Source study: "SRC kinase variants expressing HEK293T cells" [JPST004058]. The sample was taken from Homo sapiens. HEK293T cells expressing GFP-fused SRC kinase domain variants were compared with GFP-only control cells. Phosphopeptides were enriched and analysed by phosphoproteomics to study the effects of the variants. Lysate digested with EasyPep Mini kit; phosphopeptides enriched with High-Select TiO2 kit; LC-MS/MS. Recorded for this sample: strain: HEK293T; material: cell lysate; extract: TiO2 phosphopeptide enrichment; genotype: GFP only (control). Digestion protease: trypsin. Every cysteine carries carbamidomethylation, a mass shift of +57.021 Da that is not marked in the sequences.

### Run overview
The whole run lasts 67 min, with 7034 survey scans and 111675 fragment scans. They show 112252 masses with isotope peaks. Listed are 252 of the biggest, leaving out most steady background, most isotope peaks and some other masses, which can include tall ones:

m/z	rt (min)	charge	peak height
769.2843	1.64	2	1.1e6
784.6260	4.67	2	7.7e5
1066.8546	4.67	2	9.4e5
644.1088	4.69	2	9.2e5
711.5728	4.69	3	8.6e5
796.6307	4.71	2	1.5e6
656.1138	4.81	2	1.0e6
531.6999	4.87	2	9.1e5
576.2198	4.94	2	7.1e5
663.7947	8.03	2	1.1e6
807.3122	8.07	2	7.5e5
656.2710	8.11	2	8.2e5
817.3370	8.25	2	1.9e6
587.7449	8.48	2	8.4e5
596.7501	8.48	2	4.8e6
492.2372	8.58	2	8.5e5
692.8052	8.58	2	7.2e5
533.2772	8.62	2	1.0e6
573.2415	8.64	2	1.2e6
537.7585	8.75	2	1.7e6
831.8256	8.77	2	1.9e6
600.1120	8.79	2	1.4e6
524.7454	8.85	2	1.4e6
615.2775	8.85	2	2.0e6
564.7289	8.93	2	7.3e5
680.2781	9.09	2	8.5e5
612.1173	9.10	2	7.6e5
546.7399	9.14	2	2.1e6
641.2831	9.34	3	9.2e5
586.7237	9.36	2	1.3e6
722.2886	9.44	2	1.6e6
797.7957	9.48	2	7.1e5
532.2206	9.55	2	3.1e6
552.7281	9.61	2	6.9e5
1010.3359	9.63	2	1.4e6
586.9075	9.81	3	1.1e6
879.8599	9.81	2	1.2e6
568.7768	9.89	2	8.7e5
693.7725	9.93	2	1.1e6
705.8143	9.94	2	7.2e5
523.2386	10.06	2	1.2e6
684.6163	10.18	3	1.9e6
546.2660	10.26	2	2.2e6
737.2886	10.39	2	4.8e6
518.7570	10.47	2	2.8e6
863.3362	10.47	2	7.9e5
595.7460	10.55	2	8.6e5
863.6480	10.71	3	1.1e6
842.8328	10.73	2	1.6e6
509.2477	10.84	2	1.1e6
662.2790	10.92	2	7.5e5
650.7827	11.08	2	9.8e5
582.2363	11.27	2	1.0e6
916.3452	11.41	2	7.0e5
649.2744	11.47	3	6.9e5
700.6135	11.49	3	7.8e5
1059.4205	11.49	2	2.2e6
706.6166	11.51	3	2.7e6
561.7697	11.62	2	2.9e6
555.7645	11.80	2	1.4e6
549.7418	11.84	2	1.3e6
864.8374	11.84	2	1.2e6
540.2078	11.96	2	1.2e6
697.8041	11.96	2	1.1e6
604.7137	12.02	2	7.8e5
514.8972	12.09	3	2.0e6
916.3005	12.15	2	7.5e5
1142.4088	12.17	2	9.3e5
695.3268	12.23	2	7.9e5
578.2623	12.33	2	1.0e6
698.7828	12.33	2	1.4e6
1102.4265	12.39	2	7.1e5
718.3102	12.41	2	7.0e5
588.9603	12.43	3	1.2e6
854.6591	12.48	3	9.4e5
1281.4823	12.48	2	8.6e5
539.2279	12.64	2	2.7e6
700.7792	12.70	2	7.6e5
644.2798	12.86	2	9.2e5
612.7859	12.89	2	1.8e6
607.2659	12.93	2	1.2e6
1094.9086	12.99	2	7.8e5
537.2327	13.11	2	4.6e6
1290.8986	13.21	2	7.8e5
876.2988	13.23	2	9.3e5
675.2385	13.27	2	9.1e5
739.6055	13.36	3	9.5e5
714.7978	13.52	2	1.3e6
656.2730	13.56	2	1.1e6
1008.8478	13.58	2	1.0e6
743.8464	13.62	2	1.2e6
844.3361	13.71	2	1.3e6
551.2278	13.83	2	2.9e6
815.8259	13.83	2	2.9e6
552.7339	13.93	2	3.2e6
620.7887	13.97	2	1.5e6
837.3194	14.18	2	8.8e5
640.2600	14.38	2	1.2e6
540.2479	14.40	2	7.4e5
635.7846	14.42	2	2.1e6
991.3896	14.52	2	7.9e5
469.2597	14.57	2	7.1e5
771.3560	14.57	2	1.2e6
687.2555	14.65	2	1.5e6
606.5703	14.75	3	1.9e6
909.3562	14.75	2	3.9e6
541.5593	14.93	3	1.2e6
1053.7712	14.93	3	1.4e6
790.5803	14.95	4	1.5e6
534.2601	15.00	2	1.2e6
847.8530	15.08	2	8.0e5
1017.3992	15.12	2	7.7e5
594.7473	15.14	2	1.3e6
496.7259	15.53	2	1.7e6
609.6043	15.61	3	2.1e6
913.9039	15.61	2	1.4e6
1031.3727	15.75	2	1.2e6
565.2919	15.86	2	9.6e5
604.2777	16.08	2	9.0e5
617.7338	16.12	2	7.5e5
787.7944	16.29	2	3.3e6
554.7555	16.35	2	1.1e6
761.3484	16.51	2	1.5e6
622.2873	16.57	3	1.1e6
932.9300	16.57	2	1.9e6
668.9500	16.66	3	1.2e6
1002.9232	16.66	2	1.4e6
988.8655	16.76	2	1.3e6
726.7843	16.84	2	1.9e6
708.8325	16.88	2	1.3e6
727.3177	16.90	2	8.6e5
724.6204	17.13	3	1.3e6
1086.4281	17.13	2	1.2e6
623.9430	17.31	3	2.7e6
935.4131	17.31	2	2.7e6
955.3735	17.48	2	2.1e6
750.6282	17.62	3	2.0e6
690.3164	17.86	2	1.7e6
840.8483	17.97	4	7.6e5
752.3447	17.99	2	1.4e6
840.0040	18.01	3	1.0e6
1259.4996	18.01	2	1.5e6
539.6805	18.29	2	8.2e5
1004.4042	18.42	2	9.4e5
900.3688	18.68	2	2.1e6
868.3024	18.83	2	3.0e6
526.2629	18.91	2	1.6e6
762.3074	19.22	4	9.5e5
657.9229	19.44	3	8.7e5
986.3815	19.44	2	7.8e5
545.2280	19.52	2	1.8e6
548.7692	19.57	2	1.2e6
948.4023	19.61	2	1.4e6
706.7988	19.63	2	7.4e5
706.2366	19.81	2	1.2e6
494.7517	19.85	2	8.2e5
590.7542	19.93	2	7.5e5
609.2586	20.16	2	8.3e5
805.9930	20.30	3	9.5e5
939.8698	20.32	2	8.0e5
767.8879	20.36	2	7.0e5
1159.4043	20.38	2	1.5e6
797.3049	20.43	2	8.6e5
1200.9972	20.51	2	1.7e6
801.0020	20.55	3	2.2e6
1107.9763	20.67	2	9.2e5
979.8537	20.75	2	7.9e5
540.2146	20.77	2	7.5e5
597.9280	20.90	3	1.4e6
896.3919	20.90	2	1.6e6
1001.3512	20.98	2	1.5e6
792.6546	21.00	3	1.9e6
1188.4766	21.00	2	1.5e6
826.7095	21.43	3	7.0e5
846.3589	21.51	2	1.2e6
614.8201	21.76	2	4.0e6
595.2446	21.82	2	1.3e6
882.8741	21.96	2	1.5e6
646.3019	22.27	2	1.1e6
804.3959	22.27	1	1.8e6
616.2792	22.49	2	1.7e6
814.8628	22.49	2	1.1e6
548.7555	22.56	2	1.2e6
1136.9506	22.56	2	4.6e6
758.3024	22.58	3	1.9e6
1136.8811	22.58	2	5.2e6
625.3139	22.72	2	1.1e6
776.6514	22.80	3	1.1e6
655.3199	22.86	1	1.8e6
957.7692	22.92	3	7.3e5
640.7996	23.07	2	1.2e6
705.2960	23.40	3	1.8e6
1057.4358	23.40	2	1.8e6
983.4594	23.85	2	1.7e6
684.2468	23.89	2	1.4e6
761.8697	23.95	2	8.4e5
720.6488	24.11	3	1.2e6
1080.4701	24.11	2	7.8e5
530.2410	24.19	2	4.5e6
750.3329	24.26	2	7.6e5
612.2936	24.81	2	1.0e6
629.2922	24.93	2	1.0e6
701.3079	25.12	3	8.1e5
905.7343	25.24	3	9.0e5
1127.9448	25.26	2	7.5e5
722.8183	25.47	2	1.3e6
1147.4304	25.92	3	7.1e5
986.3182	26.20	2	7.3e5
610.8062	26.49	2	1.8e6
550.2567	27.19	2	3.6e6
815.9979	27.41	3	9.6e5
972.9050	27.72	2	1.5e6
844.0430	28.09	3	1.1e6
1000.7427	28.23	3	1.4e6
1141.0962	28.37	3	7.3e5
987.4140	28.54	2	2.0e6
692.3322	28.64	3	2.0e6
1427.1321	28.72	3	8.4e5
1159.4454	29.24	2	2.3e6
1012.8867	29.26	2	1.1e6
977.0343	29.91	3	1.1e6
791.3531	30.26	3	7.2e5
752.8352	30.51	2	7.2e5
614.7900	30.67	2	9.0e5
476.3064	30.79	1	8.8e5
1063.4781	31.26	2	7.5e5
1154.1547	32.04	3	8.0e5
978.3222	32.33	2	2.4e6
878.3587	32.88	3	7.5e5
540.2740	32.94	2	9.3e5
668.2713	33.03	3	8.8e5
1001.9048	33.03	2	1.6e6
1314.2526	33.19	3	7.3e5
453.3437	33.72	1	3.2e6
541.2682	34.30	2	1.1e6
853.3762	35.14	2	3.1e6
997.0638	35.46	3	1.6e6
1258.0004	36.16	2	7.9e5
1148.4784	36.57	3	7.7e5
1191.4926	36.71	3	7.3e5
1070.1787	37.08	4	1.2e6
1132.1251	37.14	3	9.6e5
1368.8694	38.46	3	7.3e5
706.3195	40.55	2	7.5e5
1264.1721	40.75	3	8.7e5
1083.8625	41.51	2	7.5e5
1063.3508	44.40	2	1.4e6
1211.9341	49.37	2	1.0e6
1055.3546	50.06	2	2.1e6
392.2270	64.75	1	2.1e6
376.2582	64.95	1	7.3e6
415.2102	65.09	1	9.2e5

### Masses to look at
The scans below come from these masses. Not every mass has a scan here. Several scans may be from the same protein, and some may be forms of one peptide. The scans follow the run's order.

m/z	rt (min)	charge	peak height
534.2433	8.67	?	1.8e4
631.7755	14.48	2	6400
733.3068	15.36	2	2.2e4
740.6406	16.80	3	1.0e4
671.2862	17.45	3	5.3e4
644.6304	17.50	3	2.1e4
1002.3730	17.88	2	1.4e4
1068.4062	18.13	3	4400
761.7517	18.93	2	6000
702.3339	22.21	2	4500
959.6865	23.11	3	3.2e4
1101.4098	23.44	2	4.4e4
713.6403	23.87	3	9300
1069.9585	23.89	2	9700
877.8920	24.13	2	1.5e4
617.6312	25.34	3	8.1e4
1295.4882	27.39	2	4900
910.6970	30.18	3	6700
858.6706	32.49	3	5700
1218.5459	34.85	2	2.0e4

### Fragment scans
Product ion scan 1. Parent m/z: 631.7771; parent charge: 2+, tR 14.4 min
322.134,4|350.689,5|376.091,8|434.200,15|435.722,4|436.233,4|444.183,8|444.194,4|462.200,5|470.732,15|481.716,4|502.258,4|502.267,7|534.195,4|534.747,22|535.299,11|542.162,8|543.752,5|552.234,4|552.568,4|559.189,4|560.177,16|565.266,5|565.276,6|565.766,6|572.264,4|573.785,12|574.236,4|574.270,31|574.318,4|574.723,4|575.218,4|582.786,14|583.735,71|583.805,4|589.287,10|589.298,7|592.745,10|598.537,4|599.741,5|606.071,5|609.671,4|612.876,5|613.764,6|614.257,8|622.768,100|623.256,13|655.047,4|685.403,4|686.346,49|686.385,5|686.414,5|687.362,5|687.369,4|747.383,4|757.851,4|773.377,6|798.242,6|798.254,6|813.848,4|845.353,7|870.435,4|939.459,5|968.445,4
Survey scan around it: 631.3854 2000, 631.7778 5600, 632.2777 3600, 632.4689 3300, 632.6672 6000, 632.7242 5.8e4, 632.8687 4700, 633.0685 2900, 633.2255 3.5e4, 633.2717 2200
Sequence: QPS[Phospho]PSPSPTER [firm, 99%]
Annotated peaks:
y4 502.26
y5 +S 589.30
y6 +P 686.35
y7 +S 773.38
y8 +P 870.44
y8^2+ 435.72
y5-NH3 572.26
y9-H3PO4 939.46
b3-NH3 376.09
b5-H2O 559.19
b5-NH3 560.18
prec-H3PO4^2+ 582.79
prec-H2O^2+ 622.77
prec-NH3^2+ 623.26

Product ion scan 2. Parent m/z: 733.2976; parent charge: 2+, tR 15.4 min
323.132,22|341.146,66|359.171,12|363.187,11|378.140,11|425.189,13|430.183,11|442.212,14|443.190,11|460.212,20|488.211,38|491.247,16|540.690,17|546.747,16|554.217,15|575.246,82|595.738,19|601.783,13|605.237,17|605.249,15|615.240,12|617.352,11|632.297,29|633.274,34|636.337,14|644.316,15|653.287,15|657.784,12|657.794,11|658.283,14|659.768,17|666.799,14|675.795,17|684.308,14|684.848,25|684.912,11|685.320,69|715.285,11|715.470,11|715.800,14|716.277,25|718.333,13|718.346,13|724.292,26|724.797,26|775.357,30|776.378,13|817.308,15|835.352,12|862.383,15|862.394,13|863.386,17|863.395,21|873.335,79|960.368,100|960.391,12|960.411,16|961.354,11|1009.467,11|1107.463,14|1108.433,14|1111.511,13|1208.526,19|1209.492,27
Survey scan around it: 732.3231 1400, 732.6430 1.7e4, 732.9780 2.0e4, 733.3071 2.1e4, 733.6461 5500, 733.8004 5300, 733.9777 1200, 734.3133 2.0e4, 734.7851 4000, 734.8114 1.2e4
Sequence: EQTFSGGTS[Phospho]QDTK [tentative, 60%]; alternatively EQTFSGGT[Phospho]SQDTK [tentative, 40%]
Annotated peaks (top candidate):
y3 +DTK 363.19
y4 +Q 491.25
y8 873.34
y9 +S 960.37
y10^2+ +F 554.22
y7-H3PO4 718.33
y8-H3PO4 775.36
y9-H3PO4 862.39
y10-H3PO4 1009.47
y11-H2O^2+ 595.74
y12-H2O^2+ 659.77
b3-H2O 341.15
b4-H2O 488.21
b5-H2O 575.25
prec-H3PO4^2+ 684.31
prec-H2O^2+ 724.29
prec-H2O^2+ iso1 724.80

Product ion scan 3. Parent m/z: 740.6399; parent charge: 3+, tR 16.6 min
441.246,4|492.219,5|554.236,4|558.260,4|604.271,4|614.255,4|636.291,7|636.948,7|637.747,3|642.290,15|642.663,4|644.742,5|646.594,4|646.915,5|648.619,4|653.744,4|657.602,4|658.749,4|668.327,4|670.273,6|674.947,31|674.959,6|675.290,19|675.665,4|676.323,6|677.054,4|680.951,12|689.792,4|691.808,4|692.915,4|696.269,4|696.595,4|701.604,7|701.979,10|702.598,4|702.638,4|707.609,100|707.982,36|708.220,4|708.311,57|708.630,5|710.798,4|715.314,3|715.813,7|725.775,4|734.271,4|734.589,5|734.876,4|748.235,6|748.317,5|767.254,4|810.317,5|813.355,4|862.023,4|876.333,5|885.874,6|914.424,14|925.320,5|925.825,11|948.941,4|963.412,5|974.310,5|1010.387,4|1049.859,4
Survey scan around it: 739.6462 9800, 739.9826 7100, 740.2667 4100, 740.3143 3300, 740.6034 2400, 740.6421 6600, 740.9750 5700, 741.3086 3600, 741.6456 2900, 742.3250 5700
Sequence: KS[Phospho]PVGKS[Phospho]PPS[Phospho]TGSTYGSSQK [speculative, 30%]
Annotated peaks:
y9 914.42
b4 492.22
b11^2+ 653.74
b13^2+ +GS 725.78
b10-H3PO4^2+ 554.24
b11-H2O^2+ 644.74
prec-H3PO4^3+ 707.98
prec-H3PO4^3+ iso1 708.31

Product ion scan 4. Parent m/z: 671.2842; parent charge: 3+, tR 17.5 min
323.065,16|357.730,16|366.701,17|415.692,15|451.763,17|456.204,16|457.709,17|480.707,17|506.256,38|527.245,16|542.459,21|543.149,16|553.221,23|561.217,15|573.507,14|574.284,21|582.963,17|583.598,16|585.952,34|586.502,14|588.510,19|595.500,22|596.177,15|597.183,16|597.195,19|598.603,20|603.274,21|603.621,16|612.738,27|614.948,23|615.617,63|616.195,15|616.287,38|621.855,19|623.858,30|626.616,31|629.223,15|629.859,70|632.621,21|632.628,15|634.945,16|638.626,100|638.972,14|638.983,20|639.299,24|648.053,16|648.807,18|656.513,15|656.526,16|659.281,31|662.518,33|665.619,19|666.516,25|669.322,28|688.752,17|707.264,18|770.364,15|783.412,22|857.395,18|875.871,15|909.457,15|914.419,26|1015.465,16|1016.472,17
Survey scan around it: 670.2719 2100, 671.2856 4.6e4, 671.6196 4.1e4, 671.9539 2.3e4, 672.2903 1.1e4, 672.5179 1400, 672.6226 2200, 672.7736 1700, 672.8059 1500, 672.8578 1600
Sequence: S[Phospho]PVGKS[Phospho]PPSTGSTYGSSQK [fair, 80%]; alternatively S[Phospho]PVGKSPPS[Phospho]TGSTYGSSQK [speculative, 5%]
Annotated peaks (top candidate):
y5 506.26
y6 +Y 669.32
y7 +T 770.36
y8 +S 857.40
y9 +G 914.42
y9^2+ 457.71
y10 +T 1015.47
y13^2+ +PPS 648.81
y18^3+ 615.62
b12-H2O^2+ 612.74
prec-H3PO4^3+ 638.63
internal PPSTGS 527.25
y10 iso1 1016.47

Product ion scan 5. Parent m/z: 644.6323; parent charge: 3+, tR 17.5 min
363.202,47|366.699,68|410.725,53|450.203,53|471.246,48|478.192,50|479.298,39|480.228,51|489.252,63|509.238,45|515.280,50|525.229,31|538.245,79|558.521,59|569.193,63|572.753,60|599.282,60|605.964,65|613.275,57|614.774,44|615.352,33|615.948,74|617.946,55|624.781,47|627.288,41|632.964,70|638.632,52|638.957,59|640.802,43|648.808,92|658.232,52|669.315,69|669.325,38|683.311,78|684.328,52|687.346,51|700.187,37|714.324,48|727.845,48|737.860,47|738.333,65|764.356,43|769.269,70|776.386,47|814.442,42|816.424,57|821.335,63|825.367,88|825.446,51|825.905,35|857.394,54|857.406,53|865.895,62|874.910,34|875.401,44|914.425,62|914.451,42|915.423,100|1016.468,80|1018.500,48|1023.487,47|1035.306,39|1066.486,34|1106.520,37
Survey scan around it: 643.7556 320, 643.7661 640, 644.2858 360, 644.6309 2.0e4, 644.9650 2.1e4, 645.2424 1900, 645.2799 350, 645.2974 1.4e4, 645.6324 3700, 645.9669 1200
Sequence: S[Phospho]PVGKSPPSTGSTYGSSQK [fair, 70%]; alternatively SPVGKS[Phospho]PPSTGSTYGSSQK [speculative, 20%]
Annotated peaks (top candidate):
y6 669.32
y8 +ST 857.39
y9 +G 914.43
y13^2+ 648.81
b11^2+ 538.25
y14-H2O^2+ 683.31
y17-NH3^2+ 825.91
b8-H3PO4^2+ 366.70
b9-H2O^2+ 450.20
b11-H3PO4^2+ 489.25
b12-H2O^2+ 572.75
prec-H2O^3+ 638.63
prec-NH3^3+ 638.96

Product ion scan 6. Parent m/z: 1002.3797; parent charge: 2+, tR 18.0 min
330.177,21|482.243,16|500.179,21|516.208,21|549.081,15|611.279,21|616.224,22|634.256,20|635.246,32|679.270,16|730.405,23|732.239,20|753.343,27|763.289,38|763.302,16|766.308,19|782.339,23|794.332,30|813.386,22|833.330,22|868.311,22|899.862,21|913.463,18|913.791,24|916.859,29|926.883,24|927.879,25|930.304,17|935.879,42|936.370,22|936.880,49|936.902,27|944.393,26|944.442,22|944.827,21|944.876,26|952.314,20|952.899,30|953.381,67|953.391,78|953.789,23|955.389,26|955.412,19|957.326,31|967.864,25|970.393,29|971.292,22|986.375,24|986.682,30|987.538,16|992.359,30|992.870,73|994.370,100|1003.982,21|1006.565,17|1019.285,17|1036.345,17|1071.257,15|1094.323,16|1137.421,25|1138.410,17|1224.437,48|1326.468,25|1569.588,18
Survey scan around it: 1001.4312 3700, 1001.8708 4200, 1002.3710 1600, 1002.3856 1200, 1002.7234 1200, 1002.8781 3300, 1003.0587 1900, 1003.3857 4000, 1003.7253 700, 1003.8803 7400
Sequence: QQGSDYTSTS[Phospho]EEEYGSR [fair, 70%]; alternatively QQGSDYTST[Phospho]SEEEYGSR [speculative, 15%]
Annotated peaks (top candidate):
y4 482.24
y5 +E 611.28
y8 +S[Phospho]EE 1036.35
y9 +T 1137.42
y10 +S 1224.44
b5 516.21
b6 +Y 679.27
b7-NH3 763.29
prec-H3PO4^2+ 953.39

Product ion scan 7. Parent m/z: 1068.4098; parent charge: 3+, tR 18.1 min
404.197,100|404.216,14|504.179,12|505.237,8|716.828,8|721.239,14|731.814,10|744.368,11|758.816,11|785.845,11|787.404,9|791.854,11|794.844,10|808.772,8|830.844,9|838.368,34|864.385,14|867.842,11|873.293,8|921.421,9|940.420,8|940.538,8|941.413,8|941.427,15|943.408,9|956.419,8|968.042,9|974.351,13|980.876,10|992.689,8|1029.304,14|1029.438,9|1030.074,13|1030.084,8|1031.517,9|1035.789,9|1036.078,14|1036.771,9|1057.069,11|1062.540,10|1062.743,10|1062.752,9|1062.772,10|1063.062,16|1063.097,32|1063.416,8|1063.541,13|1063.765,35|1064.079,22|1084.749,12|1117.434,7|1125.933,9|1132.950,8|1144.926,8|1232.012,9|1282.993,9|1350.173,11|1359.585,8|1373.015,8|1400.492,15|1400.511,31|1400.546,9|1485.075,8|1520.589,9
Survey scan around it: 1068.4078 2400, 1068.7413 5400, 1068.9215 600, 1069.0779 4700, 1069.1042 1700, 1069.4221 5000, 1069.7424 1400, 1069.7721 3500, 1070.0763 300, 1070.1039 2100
Sequence: HSSNSSSGPVSSSSATQSSSS[Phospho]DVDS[Phospho]DATPCK [speculative, 15%]; alternatively HSSNSSSGPVSSSSATQSS[Phospho]SSDVDS[Phospho]DATPCK [speculative, 15%]; alternatively HSSNSSSGPVSSSSATQSSS[Phospho]SDVDS[Phospho]DATPCK [speculative, 10%]; alternatively HSSNSSSGPVSSSSATQSSS[Phospho]S[Phospho]DVDSDATPCK [speculative, 5%]
Annotated peaks (top candidate):
y3 +PCK 404.20
y4 +T 505.24
y12^2+ 721.24
b10 940.42
b15 1359.59
b17^2+ +TQ 794.84
b18^2+ +S 838.37
b28^2+ 1400.51
y22-H3PO4^2+ 1132.95
b17-H2O^2+ 785.85
prec-NH3^3+ 1062.74

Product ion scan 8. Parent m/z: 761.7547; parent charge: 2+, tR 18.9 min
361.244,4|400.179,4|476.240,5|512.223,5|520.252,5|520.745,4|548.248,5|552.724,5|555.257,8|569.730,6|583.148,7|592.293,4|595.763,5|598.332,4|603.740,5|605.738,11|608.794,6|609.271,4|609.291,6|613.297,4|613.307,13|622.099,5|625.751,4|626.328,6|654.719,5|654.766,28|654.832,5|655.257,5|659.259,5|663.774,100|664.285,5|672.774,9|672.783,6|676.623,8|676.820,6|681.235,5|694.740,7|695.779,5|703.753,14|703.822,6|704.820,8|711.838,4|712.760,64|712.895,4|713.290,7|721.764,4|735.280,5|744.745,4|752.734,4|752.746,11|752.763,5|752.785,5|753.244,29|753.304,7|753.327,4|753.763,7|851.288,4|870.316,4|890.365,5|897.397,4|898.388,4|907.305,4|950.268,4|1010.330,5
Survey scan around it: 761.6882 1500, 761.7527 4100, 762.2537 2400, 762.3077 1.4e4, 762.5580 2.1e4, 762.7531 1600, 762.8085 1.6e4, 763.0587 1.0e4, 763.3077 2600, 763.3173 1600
Sequence: YS[Phospho]CIDDS[Phospho]AFER [tentative, 60%]
Annotated peaks:
prec-H3PO4^2+ 712.76
prec-H2O^2+ 752.75
prec-NH3^2+ 753.24

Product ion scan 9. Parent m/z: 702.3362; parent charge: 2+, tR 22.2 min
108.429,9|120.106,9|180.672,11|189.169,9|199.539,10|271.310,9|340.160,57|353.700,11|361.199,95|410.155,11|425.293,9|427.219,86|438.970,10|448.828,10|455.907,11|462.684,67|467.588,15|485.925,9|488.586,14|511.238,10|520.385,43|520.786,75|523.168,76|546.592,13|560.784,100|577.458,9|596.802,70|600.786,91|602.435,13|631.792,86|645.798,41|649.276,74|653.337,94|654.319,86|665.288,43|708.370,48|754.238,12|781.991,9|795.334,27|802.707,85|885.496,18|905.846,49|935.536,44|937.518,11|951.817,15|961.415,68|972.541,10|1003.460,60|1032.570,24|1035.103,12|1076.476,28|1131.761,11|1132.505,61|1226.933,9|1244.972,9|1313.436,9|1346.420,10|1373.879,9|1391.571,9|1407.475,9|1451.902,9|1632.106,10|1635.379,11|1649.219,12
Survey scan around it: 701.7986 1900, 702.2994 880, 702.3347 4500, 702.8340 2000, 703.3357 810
Sequence: none found

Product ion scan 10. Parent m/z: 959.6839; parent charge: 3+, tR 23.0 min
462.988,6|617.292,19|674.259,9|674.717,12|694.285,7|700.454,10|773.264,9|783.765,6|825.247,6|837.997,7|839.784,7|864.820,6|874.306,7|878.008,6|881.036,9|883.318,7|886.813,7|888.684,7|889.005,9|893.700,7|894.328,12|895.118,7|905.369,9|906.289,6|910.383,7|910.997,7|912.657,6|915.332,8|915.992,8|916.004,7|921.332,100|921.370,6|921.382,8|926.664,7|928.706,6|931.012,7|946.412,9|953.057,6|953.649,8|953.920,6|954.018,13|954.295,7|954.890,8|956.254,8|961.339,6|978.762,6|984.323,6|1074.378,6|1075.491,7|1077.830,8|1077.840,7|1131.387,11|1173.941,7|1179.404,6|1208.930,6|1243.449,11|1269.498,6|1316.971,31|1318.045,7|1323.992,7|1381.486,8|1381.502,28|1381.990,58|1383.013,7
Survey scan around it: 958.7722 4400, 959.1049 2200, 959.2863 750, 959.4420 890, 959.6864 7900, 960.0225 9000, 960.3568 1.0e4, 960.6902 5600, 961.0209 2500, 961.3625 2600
Sequence: DTHEDHDTS[Phospho]TENTDESNHDPQFEP [speculative, 30%]; alternatively DT[Phospho]HEDHDTSTENTDESNHDPQFEP [speculative, 15%]; alternatively DTHEDHDT[Phospho]STENTDESNHDPQFEP [speculative, 15%]; alternatively DTHEDHDTST[Phospho]ENTDESNHDPQFEP [speculative, 10%]
Annotated peaks (top candidate):
y5 617.29
y23^2+ 1381.50
b11^2+ 674.72
b14^2+ +NTD 839.78
b20^2+ 1179.40
b21^2+ +Q 1243.45
b22^2+ +F 1316.97
b23^2+ +E 1381.49
b13-H2O^2+ 773.26
prec-NH3^3+ 954.02

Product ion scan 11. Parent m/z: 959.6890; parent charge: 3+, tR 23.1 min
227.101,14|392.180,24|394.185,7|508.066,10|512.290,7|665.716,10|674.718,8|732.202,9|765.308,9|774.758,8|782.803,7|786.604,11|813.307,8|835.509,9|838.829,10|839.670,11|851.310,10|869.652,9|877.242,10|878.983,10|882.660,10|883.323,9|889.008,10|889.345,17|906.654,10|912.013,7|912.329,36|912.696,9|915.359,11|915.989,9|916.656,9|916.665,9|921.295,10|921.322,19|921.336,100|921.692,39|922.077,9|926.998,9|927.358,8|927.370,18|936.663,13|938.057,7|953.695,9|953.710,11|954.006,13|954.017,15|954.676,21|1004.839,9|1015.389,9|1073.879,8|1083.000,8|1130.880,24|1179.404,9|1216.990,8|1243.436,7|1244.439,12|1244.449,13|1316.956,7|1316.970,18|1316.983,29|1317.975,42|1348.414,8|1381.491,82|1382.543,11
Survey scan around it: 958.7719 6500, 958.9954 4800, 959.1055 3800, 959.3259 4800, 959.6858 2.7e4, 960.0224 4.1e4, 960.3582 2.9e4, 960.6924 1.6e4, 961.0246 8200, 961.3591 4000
Sequence: DT[Phospho]HEDHDTSTENTDESNHDPQFEP [speculative, 35%]; alternatively DTHEDHDTS[Phospho]TENTDESNHDPQFEP [speculative, 20%]; alternatively DTHEDHDT[Phospho]STENTDESNHDPQFEP [speculative, 10%]
Annotated peaks (top candidate):
y3 +FEP 392.18
y13^2+ 765.31
y23^3+ 921.34
b11^2+ 674.72
b17^2+ 1004.84
b19^2+ +HD 1130.88
b20^2+ +P 1179.40
b21^2+ +Q 1243.44
b22^2+ +F 1316.97
b23^2+ +E 1381.49
y2-H2O 227.10
y16-NH3^2+ 915.36
b11-H2O^2+ 665.72
prec-NH3^3+ 954.01

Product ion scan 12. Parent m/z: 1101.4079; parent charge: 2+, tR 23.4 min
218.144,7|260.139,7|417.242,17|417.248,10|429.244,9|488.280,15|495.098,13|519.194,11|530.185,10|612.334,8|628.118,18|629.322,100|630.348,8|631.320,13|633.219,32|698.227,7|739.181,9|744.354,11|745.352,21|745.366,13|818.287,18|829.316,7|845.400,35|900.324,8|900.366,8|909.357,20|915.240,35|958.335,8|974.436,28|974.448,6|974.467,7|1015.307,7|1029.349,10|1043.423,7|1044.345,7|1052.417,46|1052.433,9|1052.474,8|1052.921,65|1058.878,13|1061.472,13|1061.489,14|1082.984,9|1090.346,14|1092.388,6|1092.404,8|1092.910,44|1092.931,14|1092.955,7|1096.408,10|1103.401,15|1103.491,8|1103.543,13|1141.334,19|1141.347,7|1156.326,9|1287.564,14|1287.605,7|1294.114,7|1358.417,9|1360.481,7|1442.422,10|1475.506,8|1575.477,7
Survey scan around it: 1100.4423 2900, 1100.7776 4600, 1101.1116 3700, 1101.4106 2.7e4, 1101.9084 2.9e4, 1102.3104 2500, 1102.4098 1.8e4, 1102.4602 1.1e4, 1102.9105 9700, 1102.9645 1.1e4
Sequence: TWDDDS[Phospho]DPESETDPDAQAK [good, 85%]; alternatively T[Phospho]WDDDSDPESETDPDAQAK [speculative, 15%]
Annotated peaks (top candidate):
y4 417.25
y6 +PD 629.32
y7 +D 744.35
y8 +T 845.40
y9 +E 974.45
y10 +S 1061.47
y12 +PE 1287.56
y16^2+ 900.32
b5 633.22
b7 +S[Phospho]D 915.24
b9 +PE 1141.33
b12-H3PO4 1360.48
b13-H3PO4 1475.51
a2 260.14
prec-H3PO4^2+ 1052.42
prec-H2O^2+ 1092.40
prec-NH3^2+ 1092.91
prec-H3PO4^2+ iso1 1052.92

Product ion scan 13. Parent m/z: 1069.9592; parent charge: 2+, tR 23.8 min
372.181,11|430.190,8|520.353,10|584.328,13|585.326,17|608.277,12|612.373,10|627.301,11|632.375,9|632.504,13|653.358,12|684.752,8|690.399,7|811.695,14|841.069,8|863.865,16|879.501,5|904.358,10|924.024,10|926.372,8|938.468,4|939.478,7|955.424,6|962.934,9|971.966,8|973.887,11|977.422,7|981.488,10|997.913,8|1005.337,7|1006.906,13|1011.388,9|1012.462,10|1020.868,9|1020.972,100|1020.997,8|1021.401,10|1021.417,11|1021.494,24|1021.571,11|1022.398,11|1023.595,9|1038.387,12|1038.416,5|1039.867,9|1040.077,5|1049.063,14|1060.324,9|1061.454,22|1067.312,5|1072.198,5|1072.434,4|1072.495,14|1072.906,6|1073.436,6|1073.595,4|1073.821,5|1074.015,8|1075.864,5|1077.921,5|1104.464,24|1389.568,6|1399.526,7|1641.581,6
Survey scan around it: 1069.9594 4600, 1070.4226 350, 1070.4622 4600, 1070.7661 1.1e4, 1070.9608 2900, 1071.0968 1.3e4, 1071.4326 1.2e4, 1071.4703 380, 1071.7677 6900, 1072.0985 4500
Sequence: IEEVLS[Phospho]PEGS[Phospho]PSKS[Phospho]PSKK [speculative, 30%]; alternatively IEEVLS[Phospho]PEGS[Phospho]PSKSPS[Phospho]KK [speculative, 15%]; alternatively IEEVLS[Phospho]PEGS[Phospho]PS[Phospho]KSPSKK [speculative, 5%]
Annotated peaks (top candidate):
y8 938.47
b3 +IEE 372.18
b5 +VL 584.33
b8 +S[Phospho]PE 977.42
y5-H2O 608.28
b6-H3PO4 653.36
prec-H3PO4^2+ 1020.97
prec-NH3^2+ 1061.45

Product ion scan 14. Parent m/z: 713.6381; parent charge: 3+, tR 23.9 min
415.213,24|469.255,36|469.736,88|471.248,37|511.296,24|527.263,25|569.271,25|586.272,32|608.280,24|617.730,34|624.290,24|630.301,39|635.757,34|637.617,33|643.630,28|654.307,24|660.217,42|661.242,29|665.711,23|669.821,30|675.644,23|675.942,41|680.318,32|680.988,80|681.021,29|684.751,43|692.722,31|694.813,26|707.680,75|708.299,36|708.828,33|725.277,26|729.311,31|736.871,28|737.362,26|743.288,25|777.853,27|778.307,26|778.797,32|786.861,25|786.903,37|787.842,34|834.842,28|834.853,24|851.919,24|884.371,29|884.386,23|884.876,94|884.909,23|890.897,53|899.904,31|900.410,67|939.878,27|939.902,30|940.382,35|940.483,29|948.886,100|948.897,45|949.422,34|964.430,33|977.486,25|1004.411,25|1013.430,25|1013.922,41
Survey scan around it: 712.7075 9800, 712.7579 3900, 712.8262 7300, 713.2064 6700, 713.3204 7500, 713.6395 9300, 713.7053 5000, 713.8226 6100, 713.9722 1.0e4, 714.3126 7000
Sequence: IEEVLSPEGS[Phospho]PSKS[Phospho]PS[Phospho]KK [speculative, 20%]; alternatively IEEVLSPEGSPS[Phospho]KS[Phospho]PS[Phospho]KK [speculative, 10%]; alternatively IEEVLS[Phospho]PEGSPSKS[Phospho]PS[Phospho]KK [speculative, 10%]; alternatively IEEVLS[Phospho]PEGS[Phospho]PSKS[Phospho]PSKK [speculative, 10%]
Annotated peaks (top candidate):
y13^2+ 778.31
y14^2+ +L 834.84
y15^2+ +V 884.37
y16^2+ +E 948.90
y17^2+ +E 1013.43
b4 471.25
y5-H3PO4 608.28
y13-H3PO4^2+ 729.31
y16-H3PO4^2+ 899.90
y16-H2O^2+ 939.88
y16-NH3^2+ 940.38
y17-H3PO4^2+ 964.43
y17-H2O^2+ 1004.41
b13-NH3^2+ 708.83
prec-H3PO4^3+ 680.99

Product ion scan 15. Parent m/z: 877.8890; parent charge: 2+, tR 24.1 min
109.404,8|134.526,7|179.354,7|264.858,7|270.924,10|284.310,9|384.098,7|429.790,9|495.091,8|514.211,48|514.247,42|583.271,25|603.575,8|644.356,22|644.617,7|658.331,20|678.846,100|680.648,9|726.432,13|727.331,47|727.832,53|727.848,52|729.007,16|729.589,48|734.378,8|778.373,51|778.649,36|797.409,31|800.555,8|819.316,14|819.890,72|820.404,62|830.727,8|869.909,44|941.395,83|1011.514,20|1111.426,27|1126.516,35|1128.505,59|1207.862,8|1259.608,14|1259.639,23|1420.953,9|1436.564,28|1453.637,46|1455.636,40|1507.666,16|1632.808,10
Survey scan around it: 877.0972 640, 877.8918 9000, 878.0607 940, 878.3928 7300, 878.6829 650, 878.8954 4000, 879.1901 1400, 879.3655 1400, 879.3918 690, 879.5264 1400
Sequence: AETPTESVS[Phospho]EPEVATK [tentative, 45%]; alternatively AETPTES[Phospho]VSEPEVATK [tentative, 40%]
Annotated peaks (top candidate):
y6 644.36
y10 1126.52
y13 +PTE 1453.64
y13^2+ 727.33
b10 1111.43
b13 +PEV 1436.56
y13^2+ iso1 727.83

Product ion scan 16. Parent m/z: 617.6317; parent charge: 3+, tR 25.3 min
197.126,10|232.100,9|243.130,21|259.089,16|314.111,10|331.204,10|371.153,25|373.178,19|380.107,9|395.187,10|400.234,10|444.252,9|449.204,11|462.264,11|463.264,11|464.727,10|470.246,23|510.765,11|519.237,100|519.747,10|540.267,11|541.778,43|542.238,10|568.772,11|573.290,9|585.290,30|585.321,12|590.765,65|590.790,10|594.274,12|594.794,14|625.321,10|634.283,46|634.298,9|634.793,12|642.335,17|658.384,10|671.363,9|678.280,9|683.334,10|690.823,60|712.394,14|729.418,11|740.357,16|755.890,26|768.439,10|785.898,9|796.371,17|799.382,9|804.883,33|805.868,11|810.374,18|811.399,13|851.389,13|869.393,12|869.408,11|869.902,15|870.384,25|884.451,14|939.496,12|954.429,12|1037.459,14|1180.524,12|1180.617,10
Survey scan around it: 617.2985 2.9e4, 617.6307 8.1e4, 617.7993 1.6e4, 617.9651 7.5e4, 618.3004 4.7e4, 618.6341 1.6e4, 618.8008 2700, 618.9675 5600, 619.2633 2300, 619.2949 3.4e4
Sequence: IEEVLSPEGSPSKS[Phospho]PSK [fair, 70%]; alternatively IEEVLSPEGSPSKSPS[Phospho]K [speculative, 15%]; alternatively IEEVLSPEGSPS[Phospho]KSPSK [speculative, 10%]
Annotated peaks (top candidate):
y7 810.37
y8^2+ +S 449.20
y9 +G 954.43
y10^2+ +E 542.24
y11 +P 1180.52
y11^2+ 590.77
y12^2+ +S 634.28
y13^2+ +L 690.82
y14^2+ +V 740.36
y15^2+ +E 804.88
y16^2+ +E 869.41
b2 +IE 243.13
b6 671.36
y7-H3PO4 712.39
y11-H3PO4^2+ 541.78
y12-H3PO4^2+ 585.29
y15-H3PO4^2+ 755.89
y15-NH3^2+ 796.37
internal SPEG 371.15
y16^2+ iso1 869.90

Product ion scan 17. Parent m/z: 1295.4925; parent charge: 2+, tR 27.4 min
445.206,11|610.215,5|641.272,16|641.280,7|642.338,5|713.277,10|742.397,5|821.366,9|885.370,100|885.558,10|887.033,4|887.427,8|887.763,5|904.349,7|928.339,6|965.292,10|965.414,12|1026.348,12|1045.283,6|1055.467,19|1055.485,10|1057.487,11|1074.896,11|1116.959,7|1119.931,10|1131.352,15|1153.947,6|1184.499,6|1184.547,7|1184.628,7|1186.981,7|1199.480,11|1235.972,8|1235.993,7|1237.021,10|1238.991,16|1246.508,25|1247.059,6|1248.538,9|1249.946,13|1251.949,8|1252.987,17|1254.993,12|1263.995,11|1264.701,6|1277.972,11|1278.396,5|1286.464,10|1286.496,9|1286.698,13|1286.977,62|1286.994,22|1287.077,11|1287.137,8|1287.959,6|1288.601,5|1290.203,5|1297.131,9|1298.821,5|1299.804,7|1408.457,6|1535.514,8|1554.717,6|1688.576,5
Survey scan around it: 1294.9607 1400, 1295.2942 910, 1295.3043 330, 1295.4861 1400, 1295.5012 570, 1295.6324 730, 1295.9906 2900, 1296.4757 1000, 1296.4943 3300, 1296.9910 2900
Sequence: QASASY[Phospho]DSEEEEEGLPM[Oxidation]SYDEK [speculative, 30%]; alternatively QASASYDS[Phospho]EEEEEGLPM[Oxidation]SYDEK [speculative, 20%]
Annotated peaks (top candidate):
y5 641.28
y7 +PM[Oxidation] 885.37
y9 +GL 1055.47
b5 445.21
b13 1535.51
y7-CH4SO 821.37
b10-NH3 1131.35
prec-H3PO4^2+ 1246.51
prec-H2O^2+ 1286.50
prec-NH3^2+ 1286.98
prec-H2O^2+ iso1 1286.99

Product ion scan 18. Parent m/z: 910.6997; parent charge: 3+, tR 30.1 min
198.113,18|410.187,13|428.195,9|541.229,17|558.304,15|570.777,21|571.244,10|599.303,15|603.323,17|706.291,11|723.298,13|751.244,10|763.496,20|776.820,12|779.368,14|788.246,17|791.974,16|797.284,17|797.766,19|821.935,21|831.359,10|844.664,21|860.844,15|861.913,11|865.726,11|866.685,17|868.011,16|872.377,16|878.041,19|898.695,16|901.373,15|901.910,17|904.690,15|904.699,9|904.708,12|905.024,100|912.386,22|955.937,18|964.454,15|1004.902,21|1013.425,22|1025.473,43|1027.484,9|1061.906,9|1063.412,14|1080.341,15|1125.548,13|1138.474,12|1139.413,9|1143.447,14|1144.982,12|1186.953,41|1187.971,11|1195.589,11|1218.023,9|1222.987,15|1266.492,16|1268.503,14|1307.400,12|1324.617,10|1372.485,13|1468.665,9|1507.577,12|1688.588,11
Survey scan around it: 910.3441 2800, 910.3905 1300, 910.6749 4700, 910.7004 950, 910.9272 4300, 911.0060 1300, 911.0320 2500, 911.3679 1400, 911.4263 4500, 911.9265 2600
Sequence: QASASYDS[Phospho]EEEEEGLPMSYDEKR [tentative, 50%]; alternatively QASASY[Phospho]DSEEEEEGLPMSYDEKR [tentative, 40%]
Annotated peaks (top candidate):
y8 1025.47
y10 +GL 1195.59
y11 +E 1324.62
y17^2+ 1061.91
y18^2+ +Y 1143.45
y19^2+ +S 1186.95
y22^3+ +ASA 868.01
b7 723.30
y6-H2O 779.37
y15-NH3^2+ 912.39
b15-NH3 1688.59
prec-H3PO4^3+ 878.04
prec-H2O^3+ 904.69
prec-NH3^3+ 905.02

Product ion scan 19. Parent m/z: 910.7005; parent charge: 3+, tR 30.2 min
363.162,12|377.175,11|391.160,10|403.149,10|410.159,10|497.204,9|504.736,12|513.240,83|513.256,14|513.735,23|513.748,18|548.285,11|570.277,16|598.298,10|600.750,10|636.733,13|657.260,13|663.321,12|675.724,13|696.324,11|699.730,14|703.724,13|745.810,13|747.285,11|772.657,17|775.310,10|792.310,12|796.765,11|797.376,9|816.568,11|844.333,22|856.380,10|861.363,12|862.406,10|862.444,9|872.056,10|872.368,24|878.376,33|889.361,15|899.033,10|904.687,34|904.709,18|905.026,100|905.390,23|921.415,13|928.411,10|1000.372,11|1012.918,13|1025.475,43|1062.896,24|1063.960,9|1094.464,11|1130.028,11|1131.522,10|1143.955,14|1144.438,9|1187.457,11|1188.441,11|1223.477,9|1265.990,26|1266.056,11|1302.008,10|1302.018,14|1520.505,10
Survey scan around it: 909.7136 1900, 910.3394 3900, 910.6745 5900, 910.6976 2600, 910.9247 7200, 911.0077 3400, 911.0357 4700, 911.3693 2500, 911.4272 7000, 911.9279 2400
Sequence: QASASYDS[Phospho]EEEEEGLPMSYDEKR [fair, 75%]; alternatively QASAS[Phospho]YDSEEEEEGLPMSYDEKR [speculative, 5%]
Annotated peaks (top candidate):
y6 797.38
y7 +M 928.41
y8 +P 1025.48
y8^2+ 513.24
y10^2+ +GL 598.30
y14^2+ 856.38
y21^2+ 1265.99
y21^3+ 844.33
y8-NH3^2+ 504.74
y17-H3PO4^2+ 1012.92
y18-H3PO4^2+ 1094.46
b8-H3PO4 792.31
prec-H2O^3+ 904.69
prec-NH3^3+ 905.03

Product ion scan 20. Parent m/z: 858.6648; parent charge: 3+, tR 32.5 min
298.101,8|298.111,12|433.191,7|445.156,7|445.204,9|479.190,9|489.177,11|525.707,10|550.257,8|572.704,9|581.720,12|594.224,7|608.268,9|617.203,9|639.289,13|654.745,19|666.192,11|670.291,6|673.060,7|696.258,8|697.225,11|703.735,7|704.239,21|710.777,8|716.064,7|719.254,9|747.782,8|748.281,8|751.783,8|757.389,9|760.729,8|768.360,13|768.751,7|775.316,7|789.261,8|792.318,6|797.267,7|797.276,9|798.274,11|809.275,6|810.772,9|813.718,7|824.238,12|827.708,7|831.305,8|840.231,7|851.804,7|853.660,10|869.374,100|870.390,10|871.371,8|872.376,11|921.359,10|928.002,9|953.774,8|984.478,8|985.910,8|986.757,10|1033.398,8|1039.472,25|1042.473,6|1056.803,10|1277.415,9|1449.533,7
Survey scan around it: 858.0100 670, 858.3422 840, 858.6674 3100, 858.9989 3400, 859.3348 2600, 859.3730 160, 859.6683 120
Sequence: QASASYDS[Phospho]EEEEEGLPMSYDEK [good, 85%]
Annotated peaks:
y7 869.37
y9 +GL 1039.47
b5 445.20
b6 +Y 608.27
b11 1277.42
b8-H3PO4 792.32
b9-H3PO4 921.36
internal EEEG 445.16
internal PMSYD 594.22

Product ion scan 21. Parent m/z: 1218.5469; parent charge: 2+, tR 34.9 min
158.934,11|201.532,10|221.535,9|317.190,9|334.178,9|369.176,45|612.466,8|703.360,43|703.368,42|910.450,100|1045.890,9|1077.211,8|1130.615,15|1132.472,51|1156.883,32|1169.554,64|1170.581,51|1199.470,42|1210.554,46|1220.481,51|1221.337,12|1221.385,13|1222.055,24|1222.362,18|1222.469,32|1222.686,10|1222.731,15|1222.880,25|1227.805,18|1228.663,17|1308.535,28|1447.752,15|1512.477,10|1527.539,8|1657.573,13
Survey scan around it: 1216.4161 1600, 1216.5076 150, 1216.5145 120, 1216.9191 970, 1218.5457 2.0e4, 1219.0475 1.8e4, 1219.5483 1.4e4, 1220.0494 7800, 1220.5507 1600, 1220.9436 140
Sequence: [Gln->pyro-Glu]-QKEDVEVVGGS[Phospho]DGEGAIGLSSDPK [tentative, 50%]; alternatively [Gln->pyro-Glu]-QKEDVEVVGGSDGEGAIGLS[Phospho]SDPK [speculative, 5%]
Annotated peaks (top candidate):
y7 703.36
b3 +[Gln->pyro-Glu]-QKE 369.18
b8 910.45
prec-H3PO4^2+ 1169.55

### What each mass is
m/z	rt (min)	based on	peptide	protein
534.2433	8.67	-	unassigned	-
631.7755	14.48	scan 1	QPS[Phospho]PSPSPTER	PML
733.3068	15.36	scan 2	EQTFSGGTS[Phospho]QDTK (site uncertain)	THRAP3
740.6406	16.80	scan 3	KS[Phospho]PVGKS[Phospho]PPS[Phospho]TGSTYGSSQK (only a guess)	THRAP3, if the peptide is right
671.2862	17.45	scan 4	S[Phospho]PVGKS[Phospho]PPSTGSTYGSSQK (site uncertain)	THRAP3
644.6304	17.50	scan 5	S[Phospho]PVGKSPPSTGSTYGSSQK (site uncertain)	THRAP3
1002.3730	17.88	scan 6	QQGSDYTSTS[Phospho]EEEYGSR (site uncertain)	CEP170B
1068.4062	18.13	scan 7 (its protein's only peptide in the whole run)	HSSNSSSGPVSSSSATQSSSS[Phospho]DVDS[Phospho]DATPCK (only a guess)	TENT4B (or a close relative), if the peptide is right (rests on one peptide)
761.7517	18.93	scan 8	YS[Phospho]CIDDS[Phospho]AFER (uncertain)	PCIF1, if the peptide is right
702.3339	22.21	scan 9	unassigned	-
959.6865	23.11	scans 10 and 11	DT[Phospho]HEDHDTSTENTDESNHDPQFEP (only a guess)	RANBP1, if the peptide is right
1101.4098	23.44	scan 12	TWDDDS[Phospho]DPESETDPDAQAK (site uncertain)	FBXW9
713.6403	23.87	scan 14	IEEVLSPEGS[Phospho]PSKS[Phospho]PS[Phospho]KK (only a guess)	ADD3, if the peptide is right
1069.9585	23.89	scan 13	IEEVLS[Phospho]PEGS[Phospho]PSKS[Phospho]PSKK (only a guess)	ADD3, if the peptide is right
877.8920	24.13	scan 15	AETPTESVS[Phospho]EPEVATK (site uncertain)	LIG1
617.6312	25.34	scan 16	IEEVLSPEGSPSKS[Phospho]PSK (site uncertain)	ADD3
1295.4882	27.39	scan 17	QASASY[Phospho]DSEEEEEGLPM[Oxidation]SYDEK (only a guess)	BRD3, if the peptide is right
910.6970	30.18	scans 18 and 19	QASASYDS[Phospho]EEEEEGLPMSYDEKR (site uncertain)	BRD3
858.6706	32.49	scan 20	QASASYDS[Phospho]EEEEEGLPMSYDEK	BRD3
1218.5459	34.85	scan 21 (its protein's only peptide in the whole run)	[Gln->pyro-Glu]-QKEDVEVVGGS[Phospho]DGEGAIGLSSDPK (only a guess)	CDC26, if the peptide is right (rests on one peptide)

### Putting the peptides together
- Scans 2, 4 and 5: 2 peptides of Thyroid hormone receptor-associated protein 3 (THRAP3, Q9Y2W1). These scans cover residues 203-215 and 315-333 of its 955 residues. Scan 3 may belong here too.
- Scans 18, 19 and 20: 2 peptides of Bromodomain-containing protein 3 (BRD3, Q15059). These scans cover residues 556-578 of its 726 residues. Scan 17 may belong here too.